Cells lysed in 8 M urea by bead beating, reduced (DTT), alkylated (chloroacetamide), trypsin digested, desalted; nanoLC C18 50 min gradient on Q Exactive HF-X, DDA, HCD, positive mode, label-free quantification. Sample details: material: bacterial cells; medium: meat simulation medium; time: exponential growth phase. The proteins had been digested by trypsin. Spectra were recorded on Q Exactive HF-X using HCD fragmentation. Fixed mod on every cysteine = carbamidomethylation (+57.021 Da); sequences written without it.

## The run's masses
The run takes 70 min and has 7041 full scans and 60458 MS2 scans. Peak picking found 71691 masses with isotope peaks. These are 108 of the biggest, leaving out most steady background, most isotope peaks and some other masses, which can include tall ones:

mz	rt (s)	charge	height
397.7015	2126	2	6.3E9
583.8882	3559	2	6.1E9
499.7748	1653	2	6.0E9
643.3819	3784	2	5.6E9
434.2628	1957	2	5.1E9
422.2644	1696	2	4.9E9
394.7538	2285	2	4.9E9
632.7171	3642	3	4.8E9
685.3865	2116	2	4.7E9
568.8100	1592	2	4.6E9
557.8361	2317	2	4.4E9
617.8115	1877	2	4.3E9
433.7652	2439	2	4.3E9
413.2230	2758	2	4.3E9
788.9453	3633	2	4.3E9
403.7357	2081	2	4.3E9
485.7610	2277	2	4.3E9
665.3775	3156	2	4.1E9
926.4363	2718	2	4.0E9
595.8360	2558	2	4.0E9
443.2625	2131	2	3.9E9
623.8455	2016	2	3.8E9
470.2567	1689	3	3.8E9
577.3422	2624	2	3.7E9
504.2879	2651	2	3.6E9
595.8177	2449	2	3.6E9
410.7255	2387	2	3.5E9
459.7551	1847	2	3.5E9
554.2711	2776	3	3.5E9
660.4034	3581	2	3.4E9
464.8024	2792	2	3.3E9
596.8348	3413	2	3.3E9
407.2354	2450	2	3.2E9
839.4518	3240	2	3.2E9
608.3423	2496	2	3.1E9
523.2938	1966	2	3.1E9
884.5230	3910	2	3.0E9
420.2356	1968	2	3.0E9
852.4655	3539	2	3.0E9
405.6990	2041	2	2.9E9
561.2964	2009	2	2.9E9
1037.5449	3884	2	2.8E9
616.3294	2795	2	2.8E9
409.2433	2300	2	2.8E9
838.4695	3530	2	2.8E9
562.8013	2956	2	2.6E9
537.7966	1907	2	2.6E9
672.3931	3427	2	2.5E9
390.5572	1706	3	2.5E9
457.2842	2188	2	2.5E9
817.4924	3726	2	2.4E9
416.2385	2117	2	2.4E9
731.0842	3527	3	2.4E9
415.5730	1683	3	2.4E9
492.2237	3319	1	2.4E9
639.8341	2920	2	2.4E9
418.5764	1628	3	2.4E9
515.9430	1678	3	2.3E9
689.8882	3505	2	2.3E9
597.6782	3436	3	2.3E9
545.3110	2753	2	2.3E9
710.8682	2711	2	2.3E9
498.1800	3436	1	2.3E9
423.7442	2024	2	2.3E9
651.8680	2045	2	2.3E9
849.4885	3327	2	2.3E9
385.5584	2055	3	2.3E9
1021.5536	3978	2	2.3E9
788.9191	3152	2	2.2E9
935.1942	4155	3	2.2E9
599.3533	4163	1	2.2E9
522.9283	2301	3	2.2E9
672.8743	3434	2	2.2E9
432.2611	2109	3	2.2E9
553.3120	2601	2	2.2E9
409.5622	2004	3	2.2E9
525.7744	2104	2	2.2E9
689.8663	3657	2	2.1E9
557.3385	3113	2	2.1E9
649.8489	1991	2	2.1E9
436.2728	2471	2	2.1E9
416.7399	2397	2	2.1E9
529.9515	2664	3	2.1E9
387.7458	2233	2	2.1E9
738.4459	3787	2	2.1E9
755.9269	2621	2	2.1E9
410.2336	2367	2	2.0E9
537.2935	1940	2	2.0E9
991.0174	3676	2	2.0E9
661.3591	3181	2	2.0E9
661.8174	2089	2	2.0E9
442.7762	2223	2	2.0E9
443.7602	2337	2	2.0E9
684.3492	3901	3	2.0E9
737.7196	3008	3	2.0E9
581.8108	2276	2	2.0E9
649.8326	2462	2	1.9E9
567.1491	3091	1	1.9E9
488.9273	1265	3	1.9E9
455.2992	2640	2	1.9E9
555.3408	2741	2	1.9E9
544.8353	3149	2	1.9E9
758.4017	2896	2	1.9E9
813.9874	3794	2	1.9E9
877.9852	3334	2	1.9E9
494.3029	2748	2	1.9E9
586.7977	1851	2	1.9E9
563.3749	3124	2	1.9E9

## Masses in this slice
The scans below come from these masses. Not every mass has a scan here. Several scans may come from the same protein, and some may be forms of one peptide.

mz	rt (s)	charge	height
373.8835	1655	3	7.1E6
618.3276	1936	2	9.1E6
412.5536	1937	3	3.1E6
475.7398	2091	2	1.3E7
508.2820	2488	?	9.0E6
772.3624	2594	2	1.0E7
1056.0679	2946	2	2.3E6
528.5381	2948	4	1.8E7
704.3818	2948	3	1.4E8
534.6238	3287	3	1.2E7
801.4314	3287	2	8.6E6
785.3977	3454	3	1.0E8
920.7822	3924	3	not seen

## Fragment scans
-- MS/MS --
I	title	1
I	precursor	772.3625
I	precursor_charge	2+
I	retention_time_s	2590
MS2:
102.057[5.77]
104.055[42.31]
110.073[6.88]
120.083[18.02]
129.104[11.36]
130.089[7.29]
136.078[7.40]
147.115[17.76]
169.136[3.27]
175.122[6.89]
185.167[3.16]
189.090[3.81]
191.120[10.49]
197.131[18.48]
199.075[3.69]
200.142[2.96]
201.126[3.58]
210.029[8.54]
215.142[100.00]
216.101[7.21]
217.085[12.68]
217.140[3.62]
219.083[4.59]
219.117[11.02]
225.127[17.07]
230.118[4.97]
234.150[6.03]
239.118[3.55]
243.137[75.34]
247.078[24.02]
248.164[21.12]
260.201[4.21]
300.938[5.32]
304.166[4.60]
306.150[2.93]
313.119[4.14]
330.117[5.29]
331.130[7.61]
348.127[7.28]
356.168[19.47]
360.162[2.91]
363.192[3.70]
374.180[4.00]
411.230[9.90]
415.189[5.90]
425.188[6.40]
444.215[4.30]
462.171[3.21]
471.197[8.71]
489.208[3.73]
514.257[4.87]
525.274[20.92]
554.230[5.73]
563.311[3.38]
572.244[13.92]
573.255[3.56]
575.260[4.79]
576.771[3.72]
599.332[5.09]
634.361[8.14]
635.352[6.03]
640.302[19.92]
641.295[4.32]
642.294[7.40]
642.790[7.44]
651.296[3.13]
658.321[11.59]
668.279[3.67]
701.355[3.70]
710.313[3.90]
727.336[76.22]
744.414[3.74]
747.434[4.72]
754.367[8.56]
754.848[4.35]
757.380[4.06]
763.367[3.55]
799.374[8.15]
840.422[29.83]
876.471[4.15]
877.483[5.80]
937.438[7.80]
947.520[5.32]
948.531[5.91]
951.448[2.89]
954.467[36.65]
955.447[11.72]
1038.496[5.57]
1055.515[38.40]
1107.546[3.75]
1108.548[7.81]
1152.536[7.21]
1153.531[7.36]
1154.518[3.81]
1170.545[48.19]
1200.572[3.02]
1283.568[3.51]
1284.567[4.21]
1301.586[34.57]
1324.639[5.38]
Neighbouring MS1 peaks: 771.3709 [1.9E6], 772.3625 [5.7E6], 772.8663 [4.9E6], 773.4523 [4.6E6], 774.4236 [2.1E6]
Assignments:
215.142: a2
727.336: y6
243.137: b2
1170.545: y10
104.055: M immonium
1055.515: y9
954.467: y8
1301.586: y11
840.422: y7
247.078: MD internal
248.164: y2
525.274: y4
640.302: y5
356.168: b3-H2O
147.115: y1
225.127: b2-H2O
572.244: b5-H2O
217.085: DT internal
129.104: y1-H2O
411.230: y3
471.197: b4-H2O
799.374: b7-H2O
937.438: y8-NH3
331.130: DTN internal
642.790: y11-H2O 2+ isotope
136.078: Y immonium
642.294: y11-H2O 2+
1153.531: y10-H2O isotope
130.089: y1-NH3
348.127: MDT internal
216.101: TN internal
1152.536: y10-H2O
102.057: a1
1038.496: y9-NH3
330.117: MDT-H2O internal
219.083: MD-CO internal
444.215: DTNL internal
1284.567: y11-NH3
313.119: DTN-H2O internal
374.180: b3
710.313: y6-NH3
189.090: DT-CO internal
489.208: b4
576.771: y10-H2O 2+
199.075: DT-H2O internal
201.126: LS internal
1283.568: y11-H2O
462.171: MDTN internal
651.296: y11 2+
360.162: LMD internal
Best hit: ELMDTNLSDNYTK, 0.99
Protein: Trehalose operon repressor (treR, A0A1D2K5J6)
Probable second peptide in the scan: FASECAEIATVESK (2+, m/z 771.37): b2 219.117, y2 234.150, b3 306.150, y3 363.192, y5 563.311, y7 747.434, y9 947.520, y10 1107.546

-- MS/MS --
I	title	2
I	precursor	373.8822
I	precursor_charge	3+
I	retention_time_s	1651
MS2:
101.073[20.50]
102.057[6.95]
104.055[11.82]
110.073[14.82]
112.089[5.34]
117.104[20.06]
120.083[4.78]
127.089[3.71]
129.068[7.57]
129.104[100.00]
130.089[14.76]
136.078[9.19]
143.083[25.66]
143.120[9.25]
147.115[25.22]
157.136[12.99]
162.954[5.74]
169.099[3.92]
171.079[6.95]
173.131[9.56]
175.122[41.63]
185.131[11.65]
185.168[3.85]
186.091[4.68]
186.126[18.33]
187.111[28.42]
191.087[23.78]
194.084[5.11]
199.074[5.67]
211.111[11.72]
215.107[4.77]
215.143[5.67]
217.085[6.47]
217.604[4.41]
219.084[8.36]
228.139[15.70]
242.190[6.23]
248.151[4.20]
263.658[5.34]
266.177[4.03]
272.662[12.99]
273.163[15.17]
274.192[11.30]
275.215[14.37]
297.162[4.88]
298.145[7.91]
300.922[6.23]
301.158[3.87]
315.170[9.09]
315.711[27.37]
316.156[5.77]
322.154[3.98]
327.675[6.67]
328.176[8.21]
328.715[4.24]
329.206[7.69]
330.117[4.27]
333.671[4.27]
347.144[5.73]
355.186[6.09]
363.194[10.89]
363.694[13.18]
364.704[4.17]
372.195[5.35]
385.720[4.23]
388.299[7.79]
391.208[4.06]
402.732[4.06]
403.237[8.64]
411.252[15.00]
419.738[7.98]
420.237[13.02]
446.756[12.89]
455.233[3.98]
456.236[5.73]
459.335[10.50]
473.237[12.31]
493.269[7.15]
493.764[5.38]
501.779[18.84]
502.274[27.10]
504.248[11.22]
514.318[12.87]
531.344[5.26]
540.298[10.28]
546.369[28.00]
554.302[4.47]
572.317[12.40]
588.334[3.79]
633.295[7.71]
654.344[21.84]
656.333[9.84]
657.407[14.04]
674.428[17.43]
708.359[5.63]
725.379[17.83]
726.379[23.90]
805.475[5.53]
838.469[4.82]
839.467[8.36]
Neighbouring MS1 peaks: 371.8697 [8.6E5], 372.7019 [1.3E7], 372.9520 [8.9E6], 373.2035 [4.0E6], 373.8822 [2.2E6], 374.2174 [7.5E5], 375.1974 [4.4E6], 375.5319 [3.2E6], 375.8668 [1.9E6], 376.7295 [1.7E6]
Assignments:
129.104: y1-H2O
546.369: y5
502.274: y9-NH3 2+
147.115: y1
101.073: Q immonium
501.779: y9-H2O 2+
674.428: y6
228.139: b2
130.089: y1-NH3
657.407: y6-NH3
446.756: y8 2+
104.055: M immonium
211.111: b2-NH3
459.335: y4
315.170: b3
403.237: y7 2+
298.145: b3-NH3
388.299: y3
329.206: y6-NH3 2+
805.475: y7
297.162: b3-H2O
328.715: y6-H2O 2+
Best hit: VQSMQSALKK, 0.99
Protein: Component of the preprotein translocase (yajC, A0A291BVQ8)

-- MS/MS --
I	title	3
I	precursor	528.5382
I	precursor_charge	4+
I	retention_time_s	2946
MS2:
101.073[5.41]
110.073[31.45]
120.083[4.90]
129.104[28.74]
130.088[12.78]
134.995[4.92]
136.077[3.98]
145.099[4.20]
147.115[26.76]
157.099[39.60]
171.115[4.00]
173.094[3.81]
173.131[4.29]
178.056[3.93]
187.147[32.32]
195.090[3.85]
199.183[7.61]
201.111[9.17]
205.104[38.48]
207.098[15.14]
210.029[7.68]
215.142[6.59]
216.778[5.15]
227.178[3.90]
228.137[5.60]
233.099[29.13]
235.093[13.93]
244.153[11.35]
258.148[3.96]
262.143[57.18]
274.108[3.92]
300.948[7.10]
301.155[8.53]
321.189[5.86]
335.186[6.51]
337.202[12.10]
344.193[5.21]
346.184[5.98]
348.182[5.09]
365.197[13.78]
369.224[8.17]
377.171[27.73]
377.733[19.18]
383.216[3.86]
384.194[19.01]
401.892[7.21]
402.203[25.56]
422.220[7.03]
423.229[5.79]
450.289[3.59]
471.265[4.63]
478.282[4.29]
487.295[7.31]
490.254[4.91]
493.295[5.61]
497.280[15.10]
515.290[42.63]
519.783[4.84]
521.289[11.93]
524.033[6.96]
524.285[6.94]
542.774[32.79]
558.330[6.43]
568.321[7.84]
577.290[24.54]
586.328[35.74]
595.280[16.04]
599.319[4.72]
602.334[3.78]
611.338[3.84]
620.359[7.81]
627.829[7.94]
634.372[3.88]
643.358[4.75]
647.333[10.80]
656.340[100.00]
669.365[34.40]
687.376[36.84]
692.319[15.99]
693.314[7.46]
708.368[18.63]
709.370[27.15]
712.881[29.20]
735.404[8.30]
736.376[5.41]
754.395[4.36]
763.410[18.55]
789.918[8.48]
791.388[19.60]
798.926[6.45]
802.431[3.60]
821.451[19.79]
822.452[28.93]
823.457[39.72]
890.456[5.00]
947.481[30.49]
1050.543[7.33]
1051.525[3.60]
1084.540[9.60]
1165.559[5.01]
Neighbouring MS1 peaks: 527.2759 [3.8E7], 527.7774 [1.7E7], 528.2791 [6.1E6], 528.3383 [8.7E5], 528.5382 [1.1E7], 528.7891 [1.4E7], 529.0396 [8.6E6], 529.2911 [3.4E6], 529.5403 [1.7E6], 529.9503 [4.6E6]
Assignments:
656.340: y13 2+
262.143: y2
515.290: b5
157.099: GV internal
687.376: b7
586.328: b6
669.365: b7-H2O
542.774: y10 2+
187.147: TI-CO internal
110.073: H immonium
947.481: y9
712.881: y14 2+
129.104: y1-H2O
377.171: y3
147.115: y1
402.203: b4
577.290: y5
791.388: y7
384.194: b4-H2O
763.410: y15 2+
692.319: y6
497.280: b5-H2O
365.197: GGLH internal
130.088: y1-NH3
647.333: y13-H2O 2+
1084.540: y10
301.155: b3
789.918: y16-H2O 2+
627.829: y12 2+
568.321: b6-H2O
487.295: a5
524.033: p-H2O 4+
524.285: p-NH3 4+
215.142: TI internal
335.186: b7-H2O 2+
798.926: y16 2+
558.330: a6
228.137: IGG internal
344.193: b7 2+
890.456: y8
490.254: y4
599.319: y11 2+
754.395: y15-H2O 2+
145.099: AT-CO internal
171.115: IG internal
258.148: b5 2+
274.108: GDT internal
195.090: HG internal
611.338: b13 2+
173.094: AT internal
602.334: b13-H2O 2+
802.431: b17-H2O 2+
Best hit: KGDTIATIGGLHGVVDSIDDK, 0.99
Protein: Component of the preprotein translocase (yajC, A0A291BVQ8)
Probable second peptide in the scan: TMIIGDFEK (2+, m/z 527.28): b2 233.099, b3 346.184, y3 423.229, y5 595.280, y6 708.368, y7 821.451

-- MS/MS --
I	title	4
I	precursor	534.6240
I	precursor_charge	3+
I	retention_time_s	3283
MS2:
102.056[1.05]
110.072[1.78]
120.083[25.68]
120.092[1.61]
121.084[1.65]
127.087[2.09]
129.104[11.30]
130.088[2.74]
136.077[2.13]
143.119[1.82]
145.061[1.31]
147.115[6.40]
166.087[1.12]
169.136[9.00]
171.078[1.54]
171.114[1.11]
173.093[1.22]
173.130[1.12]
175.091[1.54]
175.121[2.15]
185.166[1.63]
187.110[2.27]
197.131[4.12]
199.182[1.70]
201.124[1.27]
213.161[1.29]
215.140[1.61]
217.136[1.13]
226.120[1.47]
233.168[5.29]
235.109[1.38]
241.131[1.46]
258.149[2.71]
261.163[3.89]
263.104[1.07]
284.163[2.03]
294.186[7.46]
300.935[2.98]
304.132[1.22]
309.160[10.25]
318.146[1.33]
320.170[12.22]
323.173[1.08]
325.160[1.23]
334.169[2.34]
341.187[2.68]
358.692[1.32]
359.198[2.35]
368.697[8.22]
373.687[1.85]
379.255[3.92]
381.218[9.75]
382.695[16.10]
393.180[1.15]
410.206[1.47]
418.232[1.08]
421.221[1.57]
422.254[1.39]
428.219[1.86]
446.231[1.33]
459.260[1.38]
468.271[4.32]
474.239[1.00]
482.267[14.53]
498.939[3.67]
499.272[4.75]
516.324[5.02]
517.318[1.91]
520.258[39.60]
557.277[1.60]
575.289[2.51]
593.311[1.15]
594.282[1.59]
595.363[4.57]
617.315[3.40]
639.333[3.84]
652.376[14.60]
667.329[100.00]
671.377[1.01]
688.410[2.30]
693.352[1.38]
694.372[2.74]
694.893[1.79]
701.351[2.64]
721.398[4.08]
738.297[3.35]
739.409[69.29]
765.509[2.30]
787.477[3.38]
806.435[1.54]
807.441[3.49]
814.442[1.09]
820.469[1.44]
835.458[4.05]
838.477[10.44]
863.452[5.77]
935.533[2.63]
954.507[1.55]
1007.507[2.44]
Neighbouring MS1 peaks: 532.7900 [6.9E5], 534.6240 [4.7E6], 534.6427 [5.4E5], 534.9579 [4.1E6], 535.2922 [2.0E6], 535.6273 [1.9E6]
Assignments:
667.329: b5
739.409: y7
520.258: b4
120.083: F immonium
382.695: b6 2+
652.376: y6
482.267: y4
129.104: y1-H2O
838.477: y8
381.218: y3
169.136: PV-CO internal
294.186: y2
147.115: y1
863.452: b7
468.271: y9 2+
197.131: PV internal
721.398: y7-H2O
835.458: a7
639.333: a5
130.088: y1-NH3
258.149: SGL internal
341.187: PVSG internal
935.533: y9
1007.507: b9
359.198: SGLT internal
334.169: b5 2+
187.110: VS internal
284.163: PVS internal
373.687: b6-H2O 2+
143.119: GL-CO internal
121.084: F immonium isotope
215.140: LT internal
241.131: b2-NH3
820.469: y8-H2O
235.109: SF internal
459.260: y9-H2O 2+
145.061: SG internal
325.160: b5-H2O 2+
171.114: GL internal
263.104: FD internal
Best hit: TRFDFPVSGLTSFK, 0.99
Protein: Trehalose operon repressor (treR, A0A1D2K5J6)

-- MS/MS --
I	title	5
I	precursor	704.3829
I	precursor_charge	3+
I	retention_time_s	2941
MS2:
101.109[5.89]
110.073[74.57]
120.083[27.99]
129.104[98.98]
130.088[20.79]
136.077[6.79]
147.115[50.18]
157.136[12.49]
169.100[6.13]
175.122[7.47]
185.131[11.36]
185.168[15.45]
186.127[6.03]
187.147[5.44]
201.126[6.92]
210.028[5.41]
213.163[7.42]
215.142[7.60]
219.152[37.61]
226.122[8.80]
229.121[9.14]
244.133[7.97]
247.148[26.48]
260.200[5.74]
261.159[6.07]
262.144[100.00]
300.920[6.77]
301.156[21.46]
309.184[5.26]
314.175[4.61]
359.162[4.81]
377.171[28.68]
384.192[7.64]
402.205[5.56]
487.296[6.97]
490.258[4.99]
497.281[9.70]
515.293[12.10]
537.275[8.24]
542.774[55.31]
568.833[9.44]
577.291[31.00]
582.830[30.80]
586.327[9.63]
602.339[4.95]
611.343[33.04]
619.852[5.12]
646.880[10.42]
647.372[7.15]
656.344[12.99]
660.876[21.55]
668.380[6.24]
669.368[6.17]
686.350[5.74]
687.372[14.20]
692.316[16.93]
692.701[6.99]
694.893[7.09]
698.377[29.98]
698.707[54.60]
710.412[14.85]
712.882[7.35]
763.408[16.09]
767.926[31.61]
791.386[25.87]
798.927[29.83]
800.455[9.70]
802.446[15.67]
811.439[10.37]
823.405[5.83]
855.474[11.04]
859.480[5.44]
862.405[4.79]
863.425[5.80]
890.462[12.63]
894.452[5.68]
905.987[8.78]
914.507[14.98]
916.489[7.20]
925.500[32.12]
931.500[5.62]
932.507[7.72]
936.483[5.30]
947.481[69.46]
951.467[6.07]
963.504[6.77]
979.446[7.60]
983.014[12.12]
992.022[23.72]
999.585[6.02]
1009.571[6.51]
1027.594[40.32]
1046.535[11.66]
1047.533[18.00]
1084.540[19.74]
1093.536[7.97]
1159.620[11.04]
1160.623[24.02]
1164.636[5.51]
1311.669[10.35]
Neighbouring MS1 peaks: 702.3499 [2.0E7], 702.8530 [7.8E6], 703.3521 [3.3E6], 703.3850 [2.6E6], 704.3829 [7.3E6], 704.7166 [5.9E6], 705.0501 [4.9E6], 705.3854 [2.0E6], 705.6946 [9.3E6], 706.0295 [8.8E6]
The same neutral mass as scan 3, in a different charge state and at about the same time. Recurring here: that scan's y8, y9, y10, y10 2+, y13 2+, y14 2+, y15 2+ and y16 2+.
Assignments:
262.144: y2
129.104: y1-H2O
110.073: H immonium
947.481: y9
542.774: y10 2+
698.707: p-NH3 3+
147.115: y1
1027.594: b11
611.343: b13 2+
925.500: b19 2+
767.926: b16 2+
577.291: y5
582.830: b12 2+
698.377: p-H2O 3+
798.927: y16 2+
377.171: y3
791.386: y7
992.022: y20 2+
660.876: b14 2+
301.156: b3
130.088: y1-NH3
1084.540: y10
692.316: y6
763.408: y15 2+
914.507: b10
710.412: b15 2+
687.372: b7
656.344: y13 2+
890.462: y8
157.136: IA-CO internal
983.014: b20 2+
515.293: b5
185.131: IA internal
855.474: y17 2+
811.439: b17 2+
1311.669: y13
497.281: b5-H2O
800.455: b8
586.327: b6
229.121: ID internal
905.987: y18 2+
244.133: y2-H2O
384.192: b4-H2O
215.142: TI internal
712.882: y14 2+
916.489: b19-H2O 2+
487.296: a5
201.126: SI internal
963.504: y19 2+
669.368: b7-H2O
169.100: b2-NH3
186.127: b2
101.109: a1
402.205: b4
187.147: TI-CO internal
859.480: b18-NH3 2+
490.258: y4
602.339: b13-H2O 2+
359.162: y3-H2O
314.175: VVD internal
Best hit: KGDTIATIGGLHGVVDSIDDK, 0.99
Protein: Component of the preprotein translocase (yajC, A0A291BVQ8)

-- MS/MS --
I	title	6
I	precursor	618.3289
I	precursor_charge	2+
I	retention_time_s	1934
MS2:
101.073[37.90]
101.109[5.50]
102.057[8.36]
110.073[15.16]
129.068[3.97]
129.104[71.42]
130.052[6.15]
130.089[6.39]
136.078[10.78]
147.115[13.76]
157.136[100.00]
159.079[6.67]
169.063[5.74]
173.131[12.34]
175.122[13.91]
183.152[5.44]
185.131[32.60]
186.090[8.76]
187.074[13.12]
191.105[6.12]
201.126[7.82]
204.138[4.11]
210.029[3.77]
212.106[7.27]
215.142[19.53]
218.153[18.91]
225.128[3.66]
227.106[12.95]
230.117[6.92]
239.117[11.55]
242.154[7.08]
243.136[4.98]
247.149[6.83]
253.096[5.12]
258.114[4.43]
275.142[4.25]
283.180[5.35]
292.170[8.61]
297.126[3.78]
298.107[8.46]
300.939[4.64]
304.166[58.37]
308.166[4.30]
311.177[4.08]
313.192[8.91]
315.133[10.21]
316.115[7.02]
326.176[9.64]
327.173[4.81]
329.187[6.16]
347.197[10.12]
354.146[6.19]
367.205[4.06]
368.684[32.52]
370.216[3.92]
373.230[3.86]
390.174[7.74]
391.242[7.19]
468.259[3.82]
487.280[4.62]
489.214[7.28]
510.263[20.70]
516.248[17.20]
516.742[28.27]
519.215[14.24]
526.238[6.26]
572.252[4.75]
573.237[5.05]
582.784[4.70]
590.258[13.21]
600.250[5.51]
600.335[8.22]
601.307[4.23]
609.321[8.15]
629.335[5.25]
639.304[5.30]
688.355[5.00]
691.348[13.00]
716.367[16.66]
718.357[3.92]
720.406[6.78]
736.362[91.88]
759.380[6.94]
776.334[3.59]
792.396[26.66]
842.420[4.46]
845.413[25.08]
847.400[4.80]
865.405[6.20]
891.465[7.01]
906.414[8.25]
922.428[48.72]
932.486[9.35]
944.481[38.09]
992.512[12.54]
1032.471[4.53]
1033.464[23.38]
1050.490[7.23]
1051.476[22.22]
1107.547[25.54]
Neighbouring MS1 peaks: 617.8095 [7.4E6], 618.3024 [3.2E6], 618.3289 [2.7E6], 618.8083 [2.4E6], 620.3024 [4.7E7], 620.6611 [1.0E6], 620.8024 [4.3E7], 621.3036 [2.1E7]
Assignments:
304.166: y2
944.481: y8
1107.547: y9
845.413: y7
516.248: y4
716.367: y6
175.122: y1
136.078: Y immonium
932.486: b8
292.170: b2
102.057: E immonium
609.321: p-H2O 2+
391.242: b3
720.406: b6
101.109: a1
629.335: y5
275.142: b2-NH3
373.230: b3-H2O
Best hit: KYVESIPDER, 0.99
Protein: Trehalose operon repressor (treR, A0A1D2K5J6)
Probable second peptide in the scan: ALQGEPEYEAK (2+, m/z 617.81): y1 147.115, b2 185.131, y2 218.153, b3 313.192, y3 347.197, b4 370.216, y4 510.263, y5 639.304, y6 736.362, y7 865.405, y8 922.428, y9 1050.490

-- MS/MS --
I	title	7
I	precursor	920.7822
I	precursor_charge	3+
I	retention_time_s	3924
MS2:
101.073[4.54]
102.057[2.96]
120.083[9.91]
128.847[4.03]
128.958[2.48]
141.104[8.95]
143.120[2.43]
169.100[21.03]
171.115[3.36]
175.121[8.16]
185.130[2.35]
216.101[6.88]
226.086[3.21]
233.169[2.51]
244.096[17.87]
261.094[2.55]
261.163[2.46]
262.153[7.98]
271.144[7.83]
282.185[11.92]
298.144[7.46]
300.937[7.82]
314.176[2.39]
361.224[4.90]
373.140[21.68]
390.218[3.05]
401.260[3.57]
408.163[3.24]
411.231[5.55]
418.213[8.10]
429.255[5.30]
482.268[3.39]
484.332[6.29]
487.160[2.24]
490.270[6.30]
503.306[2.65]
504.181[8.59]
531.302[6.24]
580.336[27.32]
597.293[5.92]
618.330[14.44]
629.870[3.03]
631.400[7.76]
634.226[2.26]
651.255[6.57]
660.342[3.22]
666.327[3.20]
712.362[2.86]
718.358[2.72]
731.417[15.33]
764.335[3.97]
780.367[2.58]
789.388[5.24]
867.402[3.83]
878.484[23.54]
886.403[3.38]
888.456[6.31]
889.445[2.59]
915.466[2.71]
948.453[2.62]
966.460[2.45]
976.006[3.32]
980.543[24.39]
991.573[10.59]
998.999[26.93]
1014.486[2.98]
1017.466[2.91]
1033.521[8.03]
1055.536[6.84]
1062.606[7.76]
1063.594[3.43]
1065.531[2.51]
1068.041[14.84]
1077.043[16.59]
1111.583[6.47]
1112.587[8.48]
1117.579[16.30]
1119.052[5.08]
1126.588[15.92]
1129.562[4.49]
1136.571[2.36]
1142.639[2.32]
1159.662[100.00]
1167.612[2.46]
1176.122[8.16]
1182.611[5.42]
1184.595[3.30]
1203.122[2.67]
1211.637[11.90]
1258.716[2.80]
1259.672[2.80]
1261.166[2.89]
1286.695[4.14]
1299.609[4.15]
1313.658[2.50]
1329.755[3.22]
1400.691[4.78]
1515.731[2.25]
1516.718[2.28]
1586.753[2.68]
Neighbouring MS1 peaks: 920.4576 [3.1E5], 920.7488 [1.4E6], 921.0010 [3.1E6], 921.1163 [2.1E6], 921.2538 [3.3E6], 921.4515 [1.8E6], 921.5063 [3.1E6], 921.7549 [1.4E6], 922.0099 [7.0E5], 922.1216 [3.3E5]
Assignments:
998.999: y18 2+
980.543: y8
373.140: b3
244.096: b2
282.185: LPA internal
120.083: F immonium
504.181: b4
1112.587: y9 isotope
175.121: y1
631.400: y5
298.144: PAE internal
216.101: a2
1055.536: y19 2+
651.255: b5
1111.583: y9
484.332: y4
597.293: PAELAD internal
411.231: LPAE internal
1182.611: y10
429.255: FLPA internal
1400.691: y12
764.335: b6
482.268: y8-NH3 2+
408.163: EMF internal
226.086: b2-H2O
102.057: E immonium
1586.753: y14
1313.658: y11
314.176: AEL internal
634.226: b5-NH3
1515.731: y13
487.160: b4-NH3
Best hit: NEEMFLPAELADSMAMPHDFPVIR, 0.99
Protein: Trehalose operon repressor (treR, A0A1D2K5J6)

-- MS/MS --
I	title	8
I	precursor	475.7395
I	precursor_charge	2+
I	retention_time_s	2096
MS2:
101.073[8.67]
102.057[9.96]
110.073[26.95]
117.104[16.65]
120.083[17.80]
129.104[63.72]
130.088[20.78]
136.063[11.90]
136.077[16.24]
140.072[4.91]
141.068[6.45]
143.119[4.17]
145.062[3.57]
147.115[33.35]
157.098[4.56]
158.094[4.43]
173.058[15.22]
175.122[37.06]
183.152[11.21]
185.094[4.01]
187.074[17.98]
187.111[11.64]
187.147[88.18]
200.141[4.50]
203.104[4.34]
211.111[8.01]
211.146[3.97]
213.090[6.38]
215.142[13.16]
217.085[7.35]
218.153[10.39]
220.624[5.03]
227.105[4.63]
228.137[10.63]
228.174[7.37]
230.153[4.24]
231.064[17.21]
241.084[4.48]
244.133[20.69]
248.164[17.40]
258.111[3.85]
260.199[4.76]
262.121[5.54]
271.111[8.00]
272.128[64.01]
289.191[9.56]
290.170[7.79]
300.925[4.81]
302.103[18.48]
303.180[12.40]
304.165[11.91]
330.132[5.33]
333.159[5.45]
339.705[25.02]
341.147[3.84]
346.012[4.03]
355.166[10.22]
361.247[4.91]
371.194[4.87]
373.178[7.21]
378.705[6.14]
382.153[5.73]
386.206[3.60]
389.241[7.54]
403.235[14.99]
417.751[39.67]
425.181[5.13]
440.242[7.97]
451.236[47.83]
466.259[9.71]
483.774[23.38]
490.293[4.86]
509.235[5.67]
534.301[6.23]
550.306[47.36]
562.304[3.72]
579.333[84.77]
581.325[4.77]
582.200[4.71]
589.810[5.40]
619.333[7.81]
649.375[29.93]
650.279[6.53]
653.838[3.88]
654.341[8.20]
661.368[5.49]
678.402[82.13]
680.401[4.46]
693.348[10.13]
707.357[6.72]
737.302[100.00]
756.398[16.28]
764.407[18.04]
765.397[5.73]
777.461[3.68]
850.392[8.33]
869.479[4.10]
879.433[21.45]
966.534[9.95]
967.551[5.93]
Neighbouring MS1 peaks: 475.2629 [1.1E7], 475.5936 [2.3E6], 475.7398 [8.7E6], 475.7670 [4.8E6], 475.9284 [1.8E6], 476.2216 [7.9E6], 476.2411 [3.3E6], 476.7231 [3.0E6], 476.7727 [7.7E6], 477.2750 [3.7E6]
Assignments:
175.122: y1
879.433: y7
120.083: F immonium
304.165: y2
693.348: y5
102.057: E immonium
101.073: a2
371.194: b4
158.094: y1-NH3
258.111: b3
Best hit: AGEIFEER, 0.90
Protein: Fructose-1,6-bisphosphatase class 3 (fbp, A0AAW9K4C8, Carnobacterium maltaromaticum)

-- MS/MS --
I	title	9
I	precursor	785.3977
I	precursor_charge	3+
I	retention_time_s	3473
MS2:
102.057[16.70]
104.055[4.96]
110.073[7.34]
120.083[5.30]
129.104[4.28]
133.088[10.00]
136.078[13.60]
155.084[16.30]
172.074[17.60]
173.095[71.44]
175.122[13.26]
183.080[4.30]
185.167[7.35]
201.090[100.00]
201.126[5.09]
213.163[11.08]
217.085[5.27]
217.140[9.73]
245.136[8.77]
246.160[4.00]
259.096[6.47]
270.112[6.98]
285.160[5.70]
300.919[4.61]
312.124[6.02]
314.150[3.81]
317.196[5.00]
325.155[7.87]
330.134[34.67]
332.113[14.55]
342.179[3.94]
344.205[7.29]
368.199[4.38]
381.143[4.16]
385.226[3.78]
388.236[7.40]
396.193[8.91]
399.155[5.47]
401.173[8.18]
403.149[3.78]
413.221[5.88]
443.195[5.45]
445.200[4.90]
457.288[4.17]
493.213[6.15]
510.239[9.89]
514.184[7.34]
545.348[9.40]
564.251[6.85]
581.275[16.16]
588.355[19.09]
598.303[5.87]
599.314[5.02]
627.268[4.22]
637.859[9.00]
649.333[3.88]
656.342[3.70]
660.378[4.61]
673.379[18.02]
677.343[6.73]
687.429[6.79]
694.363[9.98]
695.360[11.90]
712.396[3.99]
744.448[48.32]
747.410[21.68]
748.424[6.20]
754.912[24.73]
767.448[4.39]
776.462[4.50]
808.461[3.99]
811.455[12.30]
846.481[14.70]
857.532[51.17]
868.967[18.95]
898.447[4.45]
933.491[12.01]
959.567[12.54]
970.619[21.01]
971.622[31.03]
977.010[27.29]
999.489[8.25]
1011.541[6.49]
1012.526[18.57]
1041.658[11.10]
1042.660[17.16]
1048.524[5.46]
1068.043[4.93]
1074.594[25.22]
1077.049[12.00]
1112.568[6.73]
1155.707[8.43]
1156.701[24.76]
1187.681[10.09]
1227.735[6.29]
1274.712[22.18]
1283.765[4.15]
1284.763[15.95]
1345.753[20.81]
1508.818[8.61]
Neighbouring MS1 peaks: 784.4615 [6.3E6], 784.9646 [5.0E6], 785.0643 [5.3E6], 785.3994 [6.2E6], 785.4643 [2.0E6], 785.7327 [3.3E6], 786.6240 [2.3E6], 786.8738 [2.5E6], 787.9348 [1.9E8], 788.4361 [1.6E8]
Assignments: none
Best hit: no peptide assigned

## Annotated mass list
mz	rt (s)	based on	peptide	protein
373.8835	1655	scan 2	VQSMQSALKK	yajC
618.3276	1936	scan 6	KYVESIPDER	treR
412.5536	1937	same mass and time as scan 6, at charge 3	KYVESIPDER	treR
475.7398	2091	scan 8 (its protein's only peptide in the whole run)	AGEIFEER	fbp (rests on one peptide)
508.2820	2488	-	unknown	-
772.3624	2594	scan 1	ELMDTNLSDNYTK	treR
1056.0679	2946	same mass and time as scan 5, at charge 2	KGDTIATIGGLHGVVDSIDDK	yajC
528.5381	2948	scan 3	KGDTIATIGGLHGVVDSIDDK	yajC
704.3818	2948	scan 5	KGDTIATIGGLHGVVDSIDDK	yajC
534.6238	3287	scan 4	TRFDFPVSGLTSFK	treR
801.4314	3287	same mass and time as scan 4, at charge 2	TRFDFPVSGLTSFK	treR
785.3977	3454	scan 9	unknown	-
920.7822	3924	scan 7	NEEMFLPAELADSMAMPHDFPVIR	treR

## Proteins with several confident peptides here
- Scans 1, 4, 6 and 7: 4 peptides of Trehalose operon repressor (treR, A0A1D2K5J6). These scans cover residues 73-99, 103-126 and 148-157 of its 239 residues.
- Scans 2, 3 and 5: 2 peptides of Component of the preprotein translocase (yajC, A0A291BVQ8). These scans cover residues 29-58 of its 96 residues.